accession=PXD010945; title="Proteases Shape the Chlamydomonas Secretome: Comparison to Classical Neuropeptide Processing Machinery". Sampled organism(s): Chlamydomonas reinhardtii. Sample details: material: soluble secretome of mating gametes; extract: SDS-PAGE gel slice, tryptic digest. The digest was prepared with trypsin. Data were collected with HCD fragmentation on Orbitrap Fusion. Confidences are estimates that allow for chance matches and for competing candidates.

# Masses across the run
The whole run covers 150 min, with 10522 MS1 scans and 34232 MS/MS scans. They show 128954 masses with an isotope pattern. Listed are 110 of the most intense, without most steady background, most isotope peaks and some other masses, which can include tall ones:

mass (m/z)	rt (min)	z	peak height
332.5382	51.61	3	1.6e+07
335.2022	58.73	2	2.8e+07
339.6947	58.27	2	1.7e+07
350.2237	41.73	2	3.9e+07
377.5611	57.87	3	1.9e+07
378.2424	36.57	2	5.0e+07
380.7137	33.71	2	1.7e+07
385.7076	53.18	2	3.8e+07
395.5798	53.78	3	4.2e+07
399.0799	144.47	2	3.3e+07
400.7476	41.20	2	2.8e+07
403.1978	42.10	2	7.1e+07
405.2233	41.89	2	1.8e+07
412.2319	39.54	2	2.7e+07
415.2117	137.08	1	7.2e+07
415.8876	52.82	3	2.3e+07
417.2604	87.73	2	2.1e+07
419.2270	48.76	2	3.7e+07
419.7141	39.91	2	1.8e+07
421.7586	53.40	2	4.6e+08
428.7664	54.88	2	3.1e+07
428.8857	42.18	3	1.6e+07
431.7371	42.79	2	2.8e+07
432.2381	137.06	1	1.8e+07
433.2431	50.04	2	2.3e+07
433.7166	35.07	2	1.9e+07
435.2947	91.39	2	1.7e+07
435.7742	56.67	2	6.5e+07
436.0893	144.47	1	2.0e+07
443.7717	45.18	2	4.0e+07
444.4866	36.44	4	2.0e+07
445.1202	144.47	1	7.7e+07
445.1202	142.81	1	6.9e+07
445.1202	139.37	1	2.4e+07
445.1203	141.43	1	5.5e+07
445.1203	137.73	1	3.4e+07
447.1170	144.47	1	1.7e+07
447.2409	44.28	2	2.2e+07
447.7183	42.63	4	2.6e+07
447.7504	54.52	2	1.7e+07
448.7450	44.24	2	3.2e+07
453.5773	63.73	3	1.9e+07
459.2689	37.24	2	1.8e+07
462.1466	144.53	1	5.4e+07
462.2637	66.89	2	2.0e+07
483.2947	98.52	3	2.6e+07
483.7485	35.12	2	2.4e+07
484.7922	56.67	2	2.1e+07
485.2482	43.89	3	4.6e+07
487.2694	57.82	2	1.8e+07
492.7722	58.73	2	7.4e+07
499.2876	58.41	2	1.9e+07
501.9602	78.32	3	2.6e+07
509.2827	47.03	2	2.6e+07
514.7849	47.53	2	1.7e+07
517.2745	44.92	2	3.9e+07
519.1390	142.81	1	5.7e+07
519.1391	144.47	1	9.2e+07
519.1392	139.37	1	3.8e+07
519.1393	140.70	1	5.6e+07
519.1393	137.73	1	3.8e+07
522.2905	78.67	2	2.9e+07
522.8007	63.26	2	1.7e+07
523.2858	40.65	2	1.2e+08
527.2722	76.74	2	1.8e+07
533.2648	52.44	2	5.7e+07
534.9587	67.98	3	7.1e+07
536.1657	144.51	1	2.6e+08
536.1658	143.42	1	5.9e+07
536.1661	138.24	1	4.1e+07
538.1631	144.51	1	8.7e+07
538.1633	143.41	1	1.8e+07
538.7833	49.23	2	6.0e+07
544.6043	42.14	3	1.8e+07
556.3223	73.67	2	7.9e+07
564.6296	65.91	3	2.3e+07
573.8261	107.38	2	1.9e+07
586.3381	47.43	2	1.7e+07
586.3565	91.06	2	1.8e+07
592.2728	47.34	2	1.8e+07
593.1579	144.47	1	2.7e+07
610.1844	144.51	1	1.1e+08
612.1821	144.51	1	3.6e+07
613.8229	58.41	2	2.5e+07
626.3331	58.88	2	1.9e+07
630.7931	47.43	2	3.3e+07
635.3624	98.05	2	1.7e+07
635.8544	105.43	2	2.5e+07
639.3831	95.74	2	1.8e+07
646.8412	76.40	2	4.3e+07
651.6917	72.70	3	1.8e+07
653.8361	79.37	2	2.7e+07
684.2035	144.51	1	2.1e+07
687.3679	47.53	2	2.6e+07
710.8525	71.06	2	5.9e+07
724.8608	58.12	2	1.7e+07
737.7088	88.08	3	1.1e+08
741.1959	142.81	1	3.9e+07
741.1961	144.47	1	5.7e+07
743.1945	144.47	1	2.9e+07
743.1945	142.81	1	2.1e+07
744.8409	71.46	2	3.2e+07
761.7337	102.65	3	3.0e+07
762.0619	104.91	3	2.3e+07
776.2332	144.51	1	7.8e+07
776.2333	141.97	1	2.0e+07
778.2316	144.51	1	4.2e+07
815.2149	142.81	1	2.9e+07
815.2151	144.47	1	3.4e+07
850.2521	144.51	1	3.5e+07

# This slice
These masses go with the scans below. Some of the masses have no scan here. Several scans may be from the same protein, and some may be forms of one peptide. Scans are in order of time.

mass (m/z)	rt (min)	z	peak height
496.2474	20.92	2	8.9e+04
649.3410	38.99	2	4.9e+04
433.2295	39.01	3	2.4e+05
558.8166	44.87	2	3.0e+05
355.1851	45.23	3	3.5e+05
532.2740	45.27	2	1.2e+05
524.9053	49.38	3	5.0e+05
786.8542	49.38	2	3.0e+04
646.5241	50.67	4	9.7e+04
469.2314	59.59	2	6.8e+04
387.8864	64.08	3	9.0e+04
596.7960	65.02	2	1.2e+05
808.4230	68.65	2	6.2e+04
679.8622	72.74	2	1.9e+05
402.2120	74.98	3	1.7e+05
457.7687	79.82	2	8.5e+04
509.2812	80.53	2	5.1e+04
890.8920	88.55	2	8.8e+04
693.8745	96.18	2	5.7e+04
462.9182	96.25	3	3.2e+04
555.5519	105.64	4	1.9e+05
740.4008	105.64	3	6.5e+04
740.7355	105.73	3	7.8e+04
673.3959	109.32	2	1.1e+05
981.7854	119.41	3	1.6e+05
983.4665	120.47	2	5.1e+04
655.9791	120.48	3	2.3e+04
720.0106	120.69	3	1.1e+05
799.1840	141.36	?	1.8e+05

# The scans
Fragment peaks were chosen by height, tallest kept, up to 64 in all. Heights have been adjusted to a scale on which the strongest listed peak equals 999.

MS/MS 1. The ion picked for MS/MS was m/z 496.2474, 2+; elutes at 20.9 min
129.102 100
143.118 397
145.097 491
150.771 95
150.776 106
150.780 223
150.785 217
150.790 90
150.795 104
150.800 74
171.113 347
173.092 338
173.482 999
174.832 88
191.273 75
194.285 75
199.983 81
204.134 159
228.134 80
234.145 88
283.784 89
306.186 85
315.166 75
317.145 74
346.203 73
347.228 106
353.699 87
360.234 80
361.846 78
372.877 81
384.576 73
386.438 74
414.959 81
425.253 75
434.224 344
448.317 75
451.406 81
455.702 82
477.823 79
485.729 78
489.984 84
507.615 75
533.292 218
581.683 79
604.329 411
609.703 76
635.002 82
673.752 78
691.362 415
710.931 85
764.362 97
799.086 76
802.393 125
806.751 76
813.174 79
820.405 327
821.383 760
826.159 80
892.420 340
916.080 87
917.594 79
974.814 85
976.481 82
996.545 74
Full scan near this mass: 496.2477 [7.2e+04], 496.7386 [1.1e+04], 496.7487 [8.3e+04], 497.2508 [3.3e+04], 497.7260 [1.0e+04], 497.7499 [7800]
Best hit: VAGC(+57.02)AVTEGK
Confidence: confident
Interpreted peaks: 204.134 (y2), 434.224 (y4), 533.292 (y5), 604.329 (y6), 764.362 (y7), 821.383 (y8), 892.420 (y9), 171.113 (b2), 228.134 (b3), 129.102 (y1-18), 315.166 (y3-18), 143.118 (a2)

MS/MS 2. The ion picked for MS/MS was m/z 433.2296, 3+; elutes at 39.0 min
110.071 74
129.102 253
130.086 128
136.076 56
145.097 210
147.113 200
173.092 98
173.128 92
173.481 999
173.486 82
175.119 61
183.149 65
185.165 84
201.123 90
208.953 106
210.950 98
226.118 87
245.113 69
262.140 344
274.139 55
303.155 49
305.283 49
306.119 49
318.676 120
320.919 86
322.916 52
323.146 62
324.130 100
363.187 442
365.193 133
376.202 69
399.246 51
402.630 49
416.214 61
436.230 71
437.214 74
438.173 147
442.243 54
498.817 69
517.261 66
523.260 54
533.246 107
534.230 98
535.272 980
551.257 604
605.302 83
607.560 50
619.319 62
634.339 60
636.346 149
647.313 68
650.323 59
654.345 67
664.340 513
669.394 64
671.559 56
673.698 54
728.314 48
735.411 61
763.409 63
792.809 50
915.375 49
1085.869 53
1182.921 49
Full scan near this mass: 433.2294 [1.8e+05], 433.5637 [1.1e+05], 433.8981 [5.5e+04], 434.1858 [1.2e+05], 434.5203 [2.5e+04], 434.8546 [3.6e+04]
Best hit: LNHADLVTATDK
Confidence: confident
Interpreted peaks: 147.113 (y1), 262.140 (y2), 363.187 (y3), 535.272 (y5), 634.339 (y6), 365.193 (b3), 436.230 (b4), 551.257 (b5), 664.340 (b6), 763.409 (b7), 129.102 (y1-18), 130.086 (y1-17), 245.113 (y2-17), 173.092 (y3-18^2), 416.214 (y4-18), 517.261 (y5-18), 533.246 (b5-18), 534.230 (b5-17), 647.313 (b6-17), 523.260 (a5), 636.346 (a6), 735.411 (a7), 173.128 (VT-28 internal), 201.123 (VT internal), 274.139 (TAT internal), 323.146 (NHA internal), 324.130 (HAD internal), 437.214 (HADL internal), 438.173 (NHAD internal), 110.071 (H immonium)

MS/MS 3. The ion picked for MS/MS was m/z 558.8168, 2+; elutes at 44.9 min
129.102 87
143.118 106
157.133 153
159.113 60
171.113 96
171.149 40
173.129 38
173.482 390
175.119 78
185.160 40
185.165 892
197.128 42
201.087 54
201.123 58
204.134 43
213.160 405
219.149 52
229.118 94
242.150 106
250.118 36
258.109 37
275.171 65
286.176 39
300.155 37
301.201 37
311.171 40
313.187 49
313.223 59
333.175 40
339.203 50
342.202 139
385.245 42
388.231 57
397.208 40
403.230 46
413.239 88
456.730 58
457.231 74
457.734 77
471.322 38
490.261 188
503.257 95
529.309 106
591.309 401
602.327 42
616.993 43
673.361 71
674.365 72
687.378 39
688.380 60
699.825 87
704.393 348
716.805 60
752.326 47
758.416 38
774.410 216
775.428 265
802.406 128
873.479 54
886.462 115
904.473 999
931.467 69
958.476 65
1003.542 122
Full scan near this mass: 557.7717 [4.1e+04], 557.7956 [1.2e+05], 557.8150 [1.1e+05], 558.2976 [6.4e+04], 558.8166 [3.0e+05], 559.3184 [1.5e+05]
Best hit: IVEALTSQAGK
Confidence: confident
Interpreted peaks: 204.134 (y2), 275.171 (y3), 403.230 (y4), 490.261 (y5), 591.309 (y6), 704.393 (y7), 775.428 (y8), 904.473 (y9), 1003.542 (y10), 213.160 (b2), 342.202 (b3), 413.239 (b4), 129.102 (y1-18), 886.462 (y9-18), 185.165 (a2), 385.245 (a4), 201.087 (EA internal), 201.123 (VE-28 internal), 229.118 (VE internal), 286.176 (ALT internal), 300.155 (VEA internal)

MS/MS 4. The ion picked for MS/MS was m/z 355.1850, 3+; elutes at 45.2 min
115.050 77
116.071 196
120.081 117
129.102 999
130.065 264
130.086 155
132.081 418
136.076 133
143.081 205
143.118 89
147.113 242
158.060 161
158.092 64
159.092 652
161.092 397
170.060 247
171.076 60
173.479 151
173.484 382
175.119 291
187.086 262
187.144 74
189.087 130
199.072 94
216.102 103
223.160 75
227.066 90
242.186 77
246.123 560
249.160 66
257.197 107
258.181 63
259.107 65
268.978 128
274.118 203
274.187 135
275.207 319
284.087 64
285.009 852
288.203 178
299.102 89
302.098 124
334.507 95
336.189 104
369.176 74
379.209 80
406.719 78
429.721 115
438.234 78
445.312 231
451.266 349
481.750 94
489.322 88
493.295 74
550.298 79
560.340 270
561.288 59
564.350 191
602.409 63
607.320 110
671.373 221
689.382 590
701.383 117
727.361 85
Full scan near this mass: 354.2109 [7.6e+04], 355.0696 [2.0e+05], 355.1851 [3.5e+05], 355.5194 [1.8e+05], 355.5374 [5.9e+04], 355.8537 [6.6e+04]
Best hit: TSWEDGLKK
Confidence: confident
Interpreted peaks: 147.113 (y1), 275.207 (y2), 445.312 (y4), 223.160 (y4^2), 560.340 (y5), 689.382 (y6), 438.234 (y7^2), 481.750 (y8^2), 189.087 (b2), 129.102 (y1-18), 130.086 (y1-17), 257.197 (y2-18), 258.181 (y2-17), 671.373 (y6-18), 336.189 (y6-18^2), 429.721 (y7-17^2), 171.076 (b2-18), 161.092 (a2), 284.087 (EDG-18 internal), 302.098 (EDG internal), 159.092 (W immonium)

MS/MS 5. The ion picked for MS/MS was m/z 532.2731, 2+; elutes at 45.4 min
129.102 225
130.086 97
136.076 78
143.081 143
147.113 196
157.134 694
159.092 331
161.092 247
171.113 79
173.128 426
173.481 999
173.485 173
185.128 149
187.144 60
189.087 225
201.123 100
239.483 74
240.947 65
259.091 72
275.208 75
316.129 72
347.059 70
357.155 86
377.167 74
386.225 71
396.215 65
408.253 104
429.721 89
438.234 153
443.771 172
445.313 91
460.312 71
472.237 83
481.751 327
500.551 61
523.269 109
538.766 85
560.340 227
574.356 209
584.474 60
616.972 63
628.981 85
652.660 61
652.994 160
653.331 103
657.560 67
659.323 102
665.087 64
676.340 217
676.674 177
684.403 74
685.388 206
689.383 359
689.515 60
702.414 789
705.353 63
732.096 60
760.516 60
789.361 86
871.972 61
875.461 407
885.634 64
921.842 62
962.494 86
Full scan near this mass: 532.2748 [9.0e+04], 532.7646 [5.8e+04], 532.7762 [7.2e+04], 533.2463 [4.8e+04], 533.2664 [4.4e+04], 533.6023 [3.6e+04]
The same neutral mass as scan 4, in a different charge state and at about the same time. Shared peaks include that scan's b2, y1, y2, y4, y5, y6, y7^2 and y8^2.
Best hit: TSWEDGLKK
Confidence: confident
Interpreted peaks: 147.113 (y1), 275.208 (y2), 445.313 (y4), 560.340 (y5), 689.383 (y6), 875.461 (y7), 438.234 (y7^2), 962.494 (y8), 481.751 (y8^2), 189.087 (b2), 129.102 (y1-18), 130.086 (y1-17), 429.721 (y7-17^2), 357.155 (b3-18), 161.092 (a2), 523.269 (prec-18^2), 159.092 (W immonium)

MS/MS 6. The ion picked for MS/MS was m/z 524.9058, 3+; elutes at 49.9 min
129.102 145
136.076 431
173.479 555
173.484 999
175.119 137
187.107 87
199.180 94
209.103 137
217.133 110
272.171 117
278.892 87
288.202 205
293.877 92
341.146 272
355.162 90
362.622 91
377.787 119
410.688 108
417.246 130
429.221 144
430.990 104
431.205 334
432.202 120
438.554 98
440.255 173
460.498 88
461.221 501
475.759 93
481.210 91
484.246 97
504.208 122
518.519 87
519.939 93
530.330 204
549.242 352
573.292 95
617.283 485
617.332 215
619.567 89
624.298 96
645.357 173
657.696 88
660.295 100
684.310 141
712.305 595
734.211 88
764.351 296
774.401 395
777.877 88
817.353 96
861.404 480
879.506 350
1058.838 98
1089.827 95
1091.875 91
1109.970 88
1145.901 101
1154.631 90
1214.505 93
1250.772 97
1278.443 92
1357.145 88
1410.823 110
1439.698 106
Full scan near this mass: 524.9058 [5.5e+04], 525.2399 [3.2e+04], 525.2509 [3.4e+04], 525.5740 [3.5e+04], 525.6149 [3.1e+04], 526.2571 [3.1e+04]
Best hit: AHPDQYPFGQC(+57.02)PR
Confidence: confident
Interpreted peaks: 175.119 (y1), 272.171 (y2), 432.202 (y3), 617.283 (y5), 764.351 (y6), 861.404 (y7), 431.205 (y7^2), 209.103 (b2), 549.242 (b5), 712.305 (b6), 684.310 (a6), 341.146 (PDQ internal), 504.208 (PDQY internal), 136.076 (Y immonium)

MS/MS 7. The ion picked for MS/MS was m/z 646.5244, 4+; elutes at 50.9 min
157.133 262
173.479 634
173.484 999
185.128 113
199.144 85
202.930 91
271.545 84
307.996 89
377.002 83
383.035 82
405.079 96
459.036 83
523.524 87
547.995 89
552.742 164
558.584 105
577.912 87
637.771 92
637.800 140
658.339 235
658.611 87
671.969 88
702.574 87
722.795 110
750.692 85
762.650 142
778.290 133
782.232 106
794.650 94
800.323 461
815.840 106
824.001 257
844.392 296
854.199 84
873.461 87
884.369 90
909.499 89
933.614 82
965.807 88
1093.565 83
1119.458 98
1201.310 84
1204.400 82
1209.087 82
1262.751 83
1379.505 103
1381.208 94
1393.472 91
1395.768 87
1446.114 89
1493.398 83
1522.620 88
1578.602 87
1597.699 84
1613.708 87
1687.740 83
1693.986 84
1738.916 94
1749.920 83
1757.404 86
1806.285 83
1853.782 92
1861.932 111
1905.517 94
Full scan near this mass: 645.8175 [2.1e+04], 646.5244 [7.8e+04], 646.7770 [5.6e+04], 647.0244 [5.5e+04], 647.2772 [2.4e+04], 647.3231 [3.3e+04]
Best hit: LADAAMDQHWSTHC(+57.02)DPNNSEQR
Confidence: probable
Interpreted peaks: 844.392 (y7), 1119.458 (y9), 722.795 (y12^2), 815.840 (y13^2), 884.369 (y14^2), 800.323 (y20^3), 824.001 (y21^3), 185.128 (b2), 157.133 (a2)

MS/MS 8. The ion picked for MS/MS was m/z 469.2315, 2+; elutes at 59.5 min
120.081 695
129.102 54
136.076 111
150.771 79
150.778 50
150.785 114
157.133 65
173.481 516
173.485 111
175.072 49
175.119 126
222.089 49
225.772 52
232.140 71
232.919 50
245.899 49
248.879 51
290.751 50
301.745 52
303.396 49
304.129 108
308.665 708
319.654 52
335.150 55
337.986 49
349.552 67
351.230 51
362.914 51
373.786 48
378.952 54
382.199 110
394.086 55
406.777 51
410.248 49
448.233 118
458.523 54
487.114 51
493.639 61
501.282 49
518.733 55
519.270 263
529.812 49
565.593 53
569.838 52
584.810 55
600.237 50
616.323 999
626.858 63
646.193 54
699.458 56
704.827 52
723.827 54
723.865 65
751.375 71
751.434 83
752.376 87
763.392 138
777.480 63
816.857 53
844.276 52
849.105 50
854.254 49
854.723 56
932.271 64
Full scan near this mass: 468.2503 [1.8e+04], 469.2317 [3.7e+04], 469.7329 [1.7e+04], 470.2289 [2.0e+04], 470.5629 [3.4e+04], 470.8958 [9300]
Best hit: SSFPALC(+57.02)R
Confidence: confident
Interpreted peaks: 175.119 (y1), 335.150 (y2), 448.233 (y3), 519.270 (y4), 616.323 (y5), 308.665 (y5^2), 763.392 (y6), 382.199 (y6^2), 175.072 (b2), 304.129 (b3-18), 120.081 (F immonium)

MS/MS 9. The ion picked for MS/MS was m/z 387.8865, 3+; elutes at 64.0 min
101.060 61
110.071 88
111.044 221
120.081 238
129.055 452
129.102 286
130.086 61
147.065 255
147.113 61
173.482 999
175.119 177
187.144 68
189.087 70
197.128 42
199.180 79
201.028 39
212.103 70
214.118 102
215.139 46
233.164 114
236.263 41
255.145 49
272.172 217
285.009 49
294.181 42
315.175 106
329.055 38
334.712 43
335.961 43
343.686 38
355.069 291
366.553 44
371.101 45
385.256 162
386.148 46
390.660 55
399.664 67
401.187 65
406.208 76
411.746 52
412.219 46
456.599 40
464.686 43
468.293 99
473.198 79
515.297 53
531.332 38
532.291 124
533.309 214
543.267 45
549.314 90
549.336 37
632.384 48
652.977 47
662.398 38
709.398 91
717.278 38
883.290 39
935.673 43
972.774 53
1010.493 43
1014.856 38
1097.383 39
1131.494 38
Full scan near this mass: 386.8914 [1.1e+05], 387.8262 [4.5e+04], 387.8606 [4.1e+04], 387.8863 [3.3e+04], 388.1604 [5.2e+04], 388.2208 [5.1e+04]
Best hit: KFLSGPM(+15.99)LPR
Confidence: confident
Interpreted peaks: 175.119 (y1), 272.172 (y2), 385.256 (y3), 532.291 (y4), 315.175 (y5^2), 343.686 (y6^2), 533.309 (b5), 255.145 (y2-17), 468.293 (y4-64), 709.398 (y7-64), 515.297 (b5-18), 366.553 (prec-64^3), 120.081 (F immonium)

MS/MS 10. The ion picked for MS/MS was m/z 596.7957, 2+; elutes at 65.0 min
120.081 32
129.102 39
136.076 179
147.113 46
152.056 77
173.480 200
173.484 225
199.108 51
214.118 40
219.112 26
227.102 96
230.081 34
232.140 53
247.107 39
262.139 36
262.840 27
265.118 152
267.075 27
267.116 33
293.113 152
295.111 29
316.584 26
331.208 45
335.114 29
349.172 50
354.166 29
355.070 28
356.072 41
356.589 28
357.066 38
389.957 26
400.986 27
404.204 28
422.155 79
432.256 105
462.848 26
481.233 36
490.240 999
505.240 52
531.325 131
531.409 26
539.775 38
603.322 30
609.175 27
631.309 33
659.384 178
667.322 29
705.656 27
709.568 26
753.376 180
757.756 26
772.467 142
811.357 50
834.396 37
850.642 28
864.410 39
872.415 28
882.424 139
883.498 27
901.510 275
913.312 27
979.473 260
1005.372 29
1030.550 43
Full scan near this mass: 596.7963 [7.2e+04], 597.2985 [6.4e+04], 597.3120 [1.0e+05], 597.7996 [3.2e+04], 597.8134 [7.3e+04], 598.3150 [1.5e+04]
Best hit: GGVPEGSFLSDK
Confidence: confident
Interpreted peaks: 147.113 (y1), 262.139 (y2), 349.172 (y3), 753.376 (y7), 882.424 (y8), 979.473 (y9), 490.240 (y9^2), 539.775 (y10^2), 214.118 (b3), 129.102 (y1-18), 864.410 (y8-18), 481.233 (y9-18^2), 631.309 (PEGSFL internal), 120.081 (F immonium)

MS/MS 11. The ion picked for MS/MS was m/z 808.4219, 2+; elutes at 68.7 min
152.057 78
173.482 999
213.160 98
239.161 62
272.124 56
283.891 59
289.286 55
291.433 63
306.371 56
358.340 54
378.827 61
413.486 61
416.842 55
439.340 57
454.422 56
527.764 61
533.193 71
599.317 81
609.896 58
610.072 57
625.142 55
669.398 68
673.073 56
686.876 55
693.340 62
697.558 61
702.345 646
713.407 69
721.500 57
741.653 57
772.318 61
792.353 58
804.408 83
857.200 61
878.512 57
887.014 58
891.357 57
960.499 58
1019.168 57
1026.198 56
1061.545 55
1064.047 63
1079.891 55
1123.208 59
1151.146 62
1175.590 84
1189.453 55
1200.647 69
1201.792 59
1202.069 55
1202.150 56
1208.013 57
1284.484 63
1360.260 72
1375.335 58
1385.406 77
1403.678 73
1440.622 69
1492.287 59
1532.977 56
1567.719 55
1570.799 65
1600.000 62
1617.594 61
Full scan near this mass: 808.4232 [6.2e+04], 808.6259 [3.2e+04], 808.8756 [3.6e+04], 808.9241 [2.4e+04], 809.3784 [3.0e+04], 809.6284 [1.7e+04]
Best hit: VLPMNTGVEGGETAIK
Confidence: probable
Interpreted peaks: 804.408 (y8), 960.499 (y10), 1061.545 (y11), 1175.590 (y12), 1403.678 (y14), 702.345 (y14^2), 213.160 (b2), 693.340 (y14-18^2)

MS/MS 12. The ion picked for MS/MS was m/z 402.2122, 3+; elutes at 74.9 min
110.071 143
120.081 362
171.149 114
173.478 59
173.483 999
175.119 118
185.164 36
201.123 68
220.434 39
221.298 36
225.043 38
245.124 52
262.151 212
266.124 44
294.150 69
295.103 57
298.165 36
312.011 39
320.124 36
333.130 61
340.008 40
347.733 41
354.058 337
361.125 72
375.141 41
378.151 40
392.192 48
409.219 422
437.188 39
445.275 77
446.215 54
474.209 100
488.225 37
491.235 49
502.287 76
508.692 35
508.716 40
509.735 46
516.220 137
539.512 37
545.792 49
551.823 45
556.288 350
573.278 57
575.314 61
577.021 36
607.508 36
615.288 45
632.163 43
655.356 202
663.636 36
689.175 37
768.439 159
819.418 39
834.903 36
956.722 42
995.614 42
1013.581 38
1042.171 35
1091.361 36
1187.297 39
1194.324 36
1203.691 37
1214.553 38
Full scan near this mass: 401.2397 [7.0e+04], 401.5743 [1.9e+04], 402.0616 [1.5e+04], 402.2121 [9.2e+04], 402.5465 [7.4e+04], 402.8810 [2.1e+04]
Best hit: NGGAHLVFFSR
Confidence: confident
Interpreted peaks: 175.119 (y1), 262.151 (y2), 409.219 (y3), 556.288 (y4), 655.356 (y5), 768.439 (y6), 545.792 (y10^2), 437.188 (b5), 245.124 (y2-17), 392.192 (y3-17), 266.124 (GAH internal), 110.071 (H immonium), 120.081 (F immonium)

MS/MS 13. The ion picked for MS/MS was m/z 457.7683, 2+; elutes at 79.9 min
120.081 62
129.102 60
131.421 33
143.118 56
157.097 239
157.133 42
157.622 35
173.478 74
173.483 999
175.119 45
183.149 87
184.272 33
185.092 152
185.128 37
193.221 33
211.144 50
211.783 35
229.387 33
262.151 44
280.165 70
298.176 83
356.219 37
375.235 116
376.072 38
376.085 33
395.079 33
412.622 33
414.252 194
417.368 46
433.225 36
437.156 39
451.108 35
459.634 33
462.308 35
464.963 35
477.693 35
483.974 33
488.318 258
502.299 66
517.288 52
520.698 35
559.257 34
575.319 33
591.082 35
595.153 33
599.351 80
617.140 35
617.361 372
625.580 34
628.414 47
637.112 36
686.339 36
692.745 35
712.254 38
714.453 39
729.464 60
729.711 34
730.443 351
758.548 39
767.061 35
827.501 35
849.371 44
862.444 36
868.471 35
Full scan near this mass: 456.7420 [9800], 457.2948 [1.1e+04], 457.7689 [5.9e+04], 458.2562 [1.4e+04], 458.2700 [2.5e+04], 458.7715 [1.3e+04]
Best hit: SPLELLSR
Confidence: confident
Interpreted peaks: 175.119 (y1), 262.151 (y2), 375.235 (y3), 488.318 (y4), 617.361 (y5), 730.443 (y6), 827.501 (y7), 414.252 (y7^2), 185.092 (b2), 298.176 (b3), 599.351 (y5-18), 280.165 (b3-18), 157.097 (a2), 183.149 (PL-28 internal), 211.144 (PL internal), 356.219 (LEL internal)

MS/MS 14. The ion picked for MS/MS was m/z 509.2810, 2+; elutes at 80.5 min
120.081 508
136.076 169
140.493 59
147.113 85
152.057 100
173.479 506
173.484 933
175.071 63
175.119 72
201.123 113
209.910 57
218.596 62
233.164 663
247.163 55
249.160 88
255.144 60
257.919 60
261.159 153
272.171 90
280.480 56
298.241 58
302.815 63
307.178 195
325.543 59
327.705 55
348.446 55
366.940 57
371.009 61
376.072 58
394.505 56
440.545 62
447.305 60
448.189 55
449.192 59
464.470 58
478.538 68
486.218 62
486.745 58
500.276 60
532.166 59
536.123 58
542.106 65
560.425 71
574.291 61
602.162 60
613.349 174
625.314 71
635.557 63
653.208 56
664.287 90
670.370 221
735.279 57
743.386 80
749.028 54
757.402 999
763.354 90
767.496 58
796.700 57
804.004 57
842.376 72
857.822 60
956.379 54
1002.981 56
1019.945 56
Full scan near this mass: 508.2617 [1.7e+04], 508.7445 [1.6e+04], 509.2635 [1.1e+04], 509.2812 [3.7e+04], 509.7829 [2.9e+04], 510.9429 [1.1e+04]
Best hit: FLSGPMLPR
Confidence: confident
Interpreted peaks: 175.119 (y1), 272.171 (y2), 613.349 (y5), 307.178 (y5^2), 670.370 (y6), 757.402 (y7), 261.159 (b2), 255.144 (y2-17), 233.164 (a2), 500.276 (prec-18^2), 120.081 (F immonium)

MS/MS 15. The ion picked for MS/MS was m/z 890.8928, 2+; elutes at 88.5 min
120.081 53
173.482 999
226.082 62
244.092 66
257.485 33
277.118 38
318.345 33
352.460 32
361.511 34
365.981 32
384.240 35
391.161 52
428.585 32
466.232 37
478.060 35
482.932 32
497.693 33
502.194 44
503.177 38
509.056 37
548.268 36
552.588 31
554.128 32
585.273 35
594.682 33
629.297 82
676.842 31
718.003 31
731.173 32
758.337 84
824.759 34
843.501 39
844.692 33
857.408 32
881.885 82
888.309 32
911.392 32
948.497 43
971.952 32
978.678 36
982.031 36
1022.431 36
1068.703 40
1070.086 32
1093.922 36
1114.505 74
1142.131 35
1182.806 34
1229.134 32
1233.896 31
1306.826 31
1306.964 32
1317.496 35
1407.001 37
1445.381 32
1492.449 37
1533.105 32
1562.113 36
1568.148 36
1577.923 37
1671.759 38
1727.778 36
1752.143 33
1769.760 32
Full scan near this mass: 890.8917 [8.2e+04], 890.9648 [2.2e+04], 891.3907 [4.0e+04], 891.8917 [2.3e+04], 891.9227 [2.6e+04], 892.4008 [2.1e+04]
Best hit: QDFEFEQVEYSTMK
Confidence: confident
Interpreted peaks: 466.232 (y4), 629.297 (y5), 758.337 (y6), 857.408 (y7), 1114.505 (y9), 244.092 (b2), 391.161 (b3), 226.082 (b2-18), 502.194 (b4-18), 503.177 (b4-17), 881.885 (prec-18^2), 120.081 (F immonium)

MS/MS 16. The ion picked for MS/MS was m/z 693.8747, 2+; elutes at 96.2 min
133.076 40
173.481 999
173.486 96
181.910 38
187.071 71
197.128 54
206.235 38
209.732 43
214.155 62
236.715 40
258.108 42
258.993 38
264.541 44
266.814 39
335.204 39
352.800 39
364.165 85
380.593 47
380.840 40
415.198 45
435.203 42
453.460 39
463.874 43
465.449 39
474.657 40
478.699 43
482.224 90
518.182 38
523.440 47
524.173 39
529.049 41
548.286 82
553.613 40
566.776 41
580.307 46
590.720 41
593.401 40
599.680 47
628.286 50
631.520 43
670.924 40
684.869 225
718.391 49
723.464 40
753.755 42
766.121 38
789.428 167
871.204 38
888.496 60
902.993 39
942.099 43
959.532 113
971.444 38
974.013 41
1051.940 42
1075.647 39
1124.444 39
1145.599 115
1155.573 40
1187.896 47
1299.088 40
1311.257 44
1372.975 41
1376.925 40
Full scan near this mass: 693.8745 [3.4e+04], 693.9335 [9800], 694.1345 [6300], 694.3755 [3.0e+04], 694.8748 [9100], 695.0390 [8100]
Best hit: QLGEAVAAVLAGC(+57.02)K
Confidence: confident
Interpreted peaks: 364.165 (y3), 435.203 (y4), 548.286 (y5), 718.391 (y7), 789.428 (y8), 888.496 (y9), 959.532 (y10), 1145.599 (y12), 482.224 (b5-17), 580.307 (b6-18), 214.155 (a2), 684.869 (prec-18^2), 258.108 (GEA internal)

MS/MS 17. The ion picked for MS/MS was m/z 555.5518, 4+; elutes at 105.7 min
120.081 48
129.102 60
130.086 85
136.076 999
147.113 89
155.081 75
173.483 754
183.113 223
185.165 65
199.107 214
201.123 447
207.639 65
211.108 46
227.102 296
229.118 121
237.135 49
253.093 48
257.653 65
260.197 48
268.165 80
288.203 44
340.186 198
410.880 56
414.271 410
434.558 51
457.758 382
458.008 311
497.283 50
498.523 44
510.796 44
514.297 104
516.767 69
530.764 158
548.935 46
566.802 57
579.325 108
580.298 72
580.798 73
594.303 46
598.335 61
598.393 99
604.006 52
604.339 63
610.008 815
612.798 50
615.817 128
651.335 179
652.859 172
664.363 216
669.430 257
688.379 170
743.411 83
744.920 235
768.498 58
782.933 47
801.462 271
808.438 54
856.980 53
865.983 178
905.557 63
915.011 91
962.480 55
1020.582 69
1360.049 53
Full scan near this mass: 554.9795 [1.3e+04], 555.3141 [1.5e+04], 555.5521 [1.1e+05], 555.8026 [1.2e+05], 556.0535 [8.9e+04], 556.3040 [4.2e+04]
Best hit: EVYPELLAFHDHVAALPGIK
Confidence: confident
Interpreted peaks: 147.113 (y1), 260.197 (y2), 414.271 (y4), 207.639 (y4^2), 598.393 (y6), 669.430 (y7), 768.498 (y8), 905.557 (y9), 1020.582 (y10), 510.796 (y10^2), 579.325 (y11^2), 652.859 (y12^2), 688.379 (y13^2), 744.920 (y14^2), 801.462 (y15^2), 865.983 (y16^2), 610.008 (y17^3), 457.758 (y17^4), 664.363 (y18^3), 498.523 (y18^4), 229.118 (b2), 129.102 (y1-18), 130.086 (y1-17), 856.980 (y16-18^2), 211.108 (b2-18), 201.123 (a2), 155.081 (PG internal), 199.107 (PE-28 internal), 227.102 (PE internal), 237.135 (HV internal), 253.093 (HD internal), 268.165 (LPG internal), 340.186 (PEL internal), 120.081 (F immonium), 136.076 (Y immonium), 458.008 (y17^4+i)

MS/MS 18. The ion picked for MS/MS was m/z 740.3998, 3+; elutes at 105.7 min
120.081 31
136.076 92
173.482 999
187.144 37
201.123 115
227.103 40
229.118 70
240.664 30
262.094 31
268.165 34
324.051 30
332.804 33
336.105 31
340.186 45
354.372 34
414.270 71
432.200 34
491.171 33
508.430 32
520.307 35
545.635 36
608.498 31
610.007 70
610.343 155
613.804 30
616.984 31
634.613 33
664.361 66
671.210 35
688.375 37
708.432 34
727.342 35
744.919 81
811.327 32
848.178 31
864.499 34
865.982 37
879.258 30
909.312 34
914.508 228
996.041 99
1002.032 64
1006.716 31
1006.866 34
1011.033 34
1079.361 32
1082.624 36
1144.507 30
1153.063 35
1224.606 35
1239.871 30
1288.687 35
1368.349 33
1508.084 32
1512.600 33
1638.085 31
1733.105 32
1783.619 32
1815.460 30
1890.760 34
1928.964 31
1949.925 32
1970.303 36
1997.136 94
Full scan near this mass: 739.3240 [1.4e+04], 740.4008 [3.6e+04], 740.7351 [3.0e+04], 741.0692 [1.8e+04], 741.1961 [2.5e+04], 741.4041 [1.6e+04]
Same neutral mass as scan 17, at another charge and at about the same time. Recurring here: that scan's b2, y4, y13^2, y14^2, y16^2, y17^3 and y18^3.
Best hit: EVYPELLAFHDHVAALPGIK
Confidence: probable
Interpreted peaks: 414.270 (y4), 688.375 (y13^2), 744.919 (y14^2), 865.982 (y16^2), 914.508 (y17^2), 610.007 (y17^3), 996.041 (y18^2), 664.361 (y18^3), 229.118 (b2), 201.123 (a2), 268.165 (LPG internal), 340.186 (PEL internal), 120.081 (F immonium), 136.076 (Y immonium)

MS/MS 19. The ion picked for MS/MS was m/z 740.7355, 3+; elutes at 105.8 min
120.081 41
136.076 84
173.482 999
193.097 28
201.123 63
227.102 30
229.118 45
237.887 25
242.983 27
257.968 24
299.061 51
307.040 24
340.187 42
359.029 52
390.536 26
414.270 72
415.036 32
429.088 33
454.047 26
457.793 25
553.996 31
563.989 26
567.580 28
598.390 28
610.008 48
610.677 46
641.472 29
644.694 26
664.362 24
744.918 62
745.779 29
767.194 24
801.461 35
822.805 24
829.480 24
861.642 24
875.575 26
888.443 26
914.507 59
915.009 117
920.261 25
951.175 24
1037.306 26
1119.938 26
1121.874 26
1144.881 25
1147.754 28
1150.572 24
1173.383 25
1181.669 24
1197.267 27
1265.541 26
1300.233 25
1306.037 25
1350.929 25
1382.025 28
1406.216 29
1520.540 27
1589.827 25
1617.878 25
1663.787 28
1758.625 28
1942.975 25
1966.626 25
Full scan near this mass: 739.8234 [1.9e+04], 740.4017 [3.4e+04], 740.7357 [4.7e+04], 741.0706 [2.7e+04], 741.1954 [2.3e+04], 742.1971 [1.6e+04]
Best hit: EVYPELLAFHDHVAALPGIK via the M+1 peak
Confidence: probable
Interpreted peaks: 414.270 (y4), 598.390 (y6), 744.918 (y14^2), 801.461 (y15^2), 914.507 (y17^2), 610.008 (y17^3), 664.362 (y18^3), 229.118 (b2), 201.123 (a2), 120.081 (F immonium), 136.076 (Y immonium), 915.009 (y17^2+i)

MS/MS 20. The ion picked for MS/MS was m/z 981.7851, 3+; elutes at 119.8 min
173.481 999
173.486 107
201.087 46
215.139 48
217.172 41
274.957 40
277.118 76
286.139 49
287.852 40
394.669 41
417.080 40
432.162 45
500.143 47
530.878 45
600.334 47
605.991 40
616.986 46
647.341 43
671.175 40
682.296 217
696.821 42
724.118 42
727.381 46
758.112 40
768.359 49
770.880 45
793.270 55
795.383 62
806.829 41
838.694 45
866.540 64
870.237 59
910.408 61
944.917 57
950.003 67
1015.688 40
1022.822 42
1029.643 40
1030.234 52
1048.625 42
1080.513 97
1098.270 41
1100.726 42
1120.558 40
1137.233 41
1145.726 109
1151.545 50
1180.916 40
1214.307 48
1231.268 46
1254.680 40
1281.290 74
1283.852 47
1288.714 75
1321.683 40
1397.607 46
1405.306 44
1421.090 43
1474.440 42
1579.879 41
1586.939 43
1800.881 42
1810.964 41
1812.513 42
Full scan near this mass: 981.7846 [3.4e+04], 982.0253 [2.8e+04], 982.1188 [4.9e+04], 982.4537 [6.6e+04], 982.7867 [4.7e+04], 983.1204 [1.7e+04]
Best hit: TIEC(+57.02)PADTYILDAAEEAGLDLPYSC(+57.02)R
Confidence: possible
Interpreted peaks: 682.296 (y5), 795.383 (y6), 910.408 (y7), 1080.513 (y9), 1151.545 (y10), 215.139 (b2)

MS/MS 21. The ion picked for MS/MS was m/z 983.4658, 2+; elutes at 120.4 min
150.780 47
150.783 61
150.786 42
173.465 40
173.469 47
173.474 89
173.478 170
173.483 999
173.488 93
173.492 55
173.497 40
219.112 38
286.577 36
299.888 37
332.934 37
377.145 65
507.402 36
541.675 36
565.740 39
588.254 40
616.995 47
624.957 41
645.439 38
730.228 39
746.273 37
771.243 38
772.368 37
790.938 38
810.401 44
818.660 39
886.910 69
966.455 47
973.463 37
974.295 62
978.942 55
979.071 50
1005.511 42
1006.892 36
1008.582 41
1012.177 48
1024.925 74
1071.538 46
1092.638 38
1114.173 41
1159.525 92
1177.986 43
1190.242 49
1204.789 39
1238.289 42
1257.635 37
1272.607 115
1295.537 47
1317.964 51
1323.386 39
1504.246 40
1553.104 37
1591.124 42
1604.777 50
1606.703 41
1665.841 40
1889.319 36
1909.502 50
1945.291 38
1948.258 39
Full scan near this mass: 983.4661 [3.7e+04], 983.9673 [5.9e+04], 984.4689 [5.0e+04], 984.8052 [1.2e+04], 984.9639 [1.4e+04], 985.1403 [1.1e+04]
Best hit: AFFNDVLGEYEEYITR
Confidence: probable
Interpreted peaks: 810.401 (y6), 973.463 (y7), 1159.525 (y9), 1272.607 (y10), 219.112 (b2)

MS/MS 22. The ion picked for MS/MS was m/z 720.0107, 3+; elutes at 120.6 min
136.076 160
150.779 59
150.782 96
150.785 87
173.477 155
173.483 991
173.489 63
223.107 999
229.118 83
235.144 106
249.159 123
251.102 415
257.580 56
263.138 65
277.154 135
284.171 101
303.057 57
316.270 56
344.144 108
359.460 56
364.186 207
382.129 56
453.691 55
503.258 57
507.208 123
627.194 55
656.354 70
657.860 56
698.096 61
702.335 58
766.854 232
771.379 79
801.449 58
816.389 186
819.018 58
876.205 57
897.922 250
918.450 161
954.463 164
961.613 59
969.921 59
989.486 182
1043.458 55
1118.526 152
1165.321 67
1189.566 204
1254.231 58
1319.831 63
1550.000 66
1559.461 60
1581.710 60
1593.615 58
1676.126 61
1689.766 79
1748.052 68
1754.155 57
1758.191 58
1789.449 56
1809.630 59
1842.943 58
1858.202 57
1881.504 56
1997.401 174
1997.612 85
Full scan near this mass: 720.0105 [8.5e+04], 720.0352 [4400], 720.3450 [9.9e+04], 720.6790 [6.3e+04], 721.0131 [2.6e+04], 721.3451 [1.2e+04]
Best hit: SYLYVEDVAEAFDC(+57.02)VLHK
Confidence: confident
Interpreted peaks: 284.171 (y2), 656.354 (y5), 771.379 (y6), 918.450 (y7), 989.486 (y8), 1118.526 (y9), 1189.566 (y10), 702.335 (y12^2), 766.854 (y13^2), 816.389 (y14^2), 897.922 (y15^2), 954.463 (y16^2), 251.102 (b2), 364.186 (b3), 223.107 (a2), 229.118 (VE internal), 235.144 (YV-28 internal), 249.159 (YL-28 internal), 263.138 (YV internal), 277.154 (YL internal), 344.144 (VED internal), 507.208 (YVED internal), 136.076 (Y immonium)

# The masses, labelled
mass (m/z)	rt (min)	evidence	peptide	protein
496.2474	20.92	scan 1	VAGC(+57.02)AVTEGK	Translation initiation factor IF-2, chloroplastic (A0A2K3DKN2)
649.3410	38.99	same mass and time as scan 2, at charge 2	LNHADLVTATDK	Inositol-1-monophosphatase (A0A2K3DP54)
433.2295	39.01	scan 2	LNHADLVTATDK	Inositol-1-monophosphatase (A0A2K3DP54)
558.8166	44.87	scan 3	IVEALTSQAGK	Ornithine aminotransferase (A8JFR4)
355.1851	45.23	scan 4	TSWEDGLKK	NAD(P)-binding domain-containing protein (A0A2K3E0N9)
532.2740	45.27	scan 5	TSWEDGLKK	NAD(P)-binding domain-containing protein (A0A2K3E0N9)
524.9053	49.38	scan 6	AHPDQYPFGQC(+57.02)PR	glutathione transferase (A0A2K3CRT9)
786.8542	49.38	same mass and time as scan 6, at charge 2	AHPDQYPFGQC(+57.02)PR	glutathione transferase (A0A2K3CRT9)
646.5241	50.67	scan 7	LADAAMDQHWSTHC(+57.02)DPNNSEQR	glutathione transferase (A0A2K3CRT9)
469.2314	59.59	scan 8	SSFPALC(+57.02)R	Uncharacterized protein (A8I0I4)
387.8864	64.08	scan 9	KFLSGPM(+15.99)LPR	Eukaryotic translation initiation factor 3 subunit C (A0A2K3DTD5)
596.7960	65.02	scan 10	GGVPEGSFLSDK	Ornithine aminotransferase (A8JFR4)
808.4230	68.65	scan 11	VLPMNTGVEGGETAIK	Ornithine aminotransferase (A8JFR4)
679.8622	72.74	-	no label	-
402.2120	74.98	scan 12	NGGAHLVFFSR	glutathione transferase (A0A2K3CRT9)
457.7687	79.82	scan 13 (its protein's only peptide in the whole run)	SPLELLSR	Uncharacterized protein (A8J1I7) (rests on one peptide)
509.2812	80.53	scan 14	FLSGPMLPR	Eukaryotic translation initiation factor 3 subunit C (A0A2K3DTD5)
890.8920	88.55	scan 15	QDFEFEQVEYSTMK	glutathione transferase (A0A2K3CRT9)
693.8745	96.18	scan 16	QLGEAVAAVLAGC(+57.02)K	Inositol-1-monophosphatase (A0A2K3DP54)
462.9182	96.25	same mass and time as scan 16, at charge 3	QLGEAVAAVLAGC(+57.02)K	Inositol-1-monophosphatase (A0A2K3DP54)
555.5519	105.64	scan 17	EVYPELLAFHDHVAALPGIK	glutathione transferase (A0A2K3CRT9)
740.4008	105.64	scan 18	EVYPELLAFHDHVAALPGIK	glutathione transferase (A0A2K3CRT9)
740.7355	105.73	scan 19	EVYPELLAFHDHVAALPGIK via the M+1 peak	glutathione transferase (A0A2K3CRT9)
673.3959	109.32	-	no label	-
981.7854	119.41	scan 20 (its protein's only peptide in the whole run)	TIEC(+57.02)PADTYILDAAEEAGLDLPYSC(+57.02)R (uncertain)	PETF, if the peptide is right (rests on one peptide)
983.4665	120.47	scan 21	AFFNDVLGEYEEYITR	Ornithine aminotransferase (A8JFR4)
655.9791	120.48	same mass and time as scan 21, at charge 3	AFFNDVLGEYEEYITR	Ornithine aminotransferase (A8JFR4)
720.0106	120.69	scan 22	SYLYVEDVAEAFDC(+57.02)VLHK	NAD(P)-binding domain-containing protein (A0A2K3E0N9)
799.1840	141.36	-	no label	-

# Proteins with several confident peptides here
- Scans 2 and 16: 2 peptides of Inositol-1-monophosphatase (CHLRE_06g278202v5, A0A2K3DP54). These scans cover residues 44-55 and 265-278 of its 310 residues.
- Scans 3, 10, 11 and 21: 4 peptides of Ornithine aminotransferase (CHLRE_11g474800v5, A8JFR4). These scans cover residues 32-43, 101-111, 118-133 and 140-155 of its 446 residues.
- Scans 4, 5 and 22: 2 peptides of NAD(P)-binding domain-containing protein (CHLRE_02g083800v5, A0A2K3E0N9). These scans cover residues 235-252 and 316-324 of its 367 residues.
- Scans 6, 7, 12, 15, 17, 18 and 19: 5 peptides of glutathione transferase (CHLRE_17g742450v5, A0A2K3CRT9). These scans cover residues 10-36, 94-126 and 168-187 of its 205 residues.
- Scans 9 and 14: 2 peptides of Eukaryotic translation initiation factor 3 subunit C (CHLRE_04g217550v5, A0A2K3DTD5). These scans cover residues 126-135 of its 1198 residues.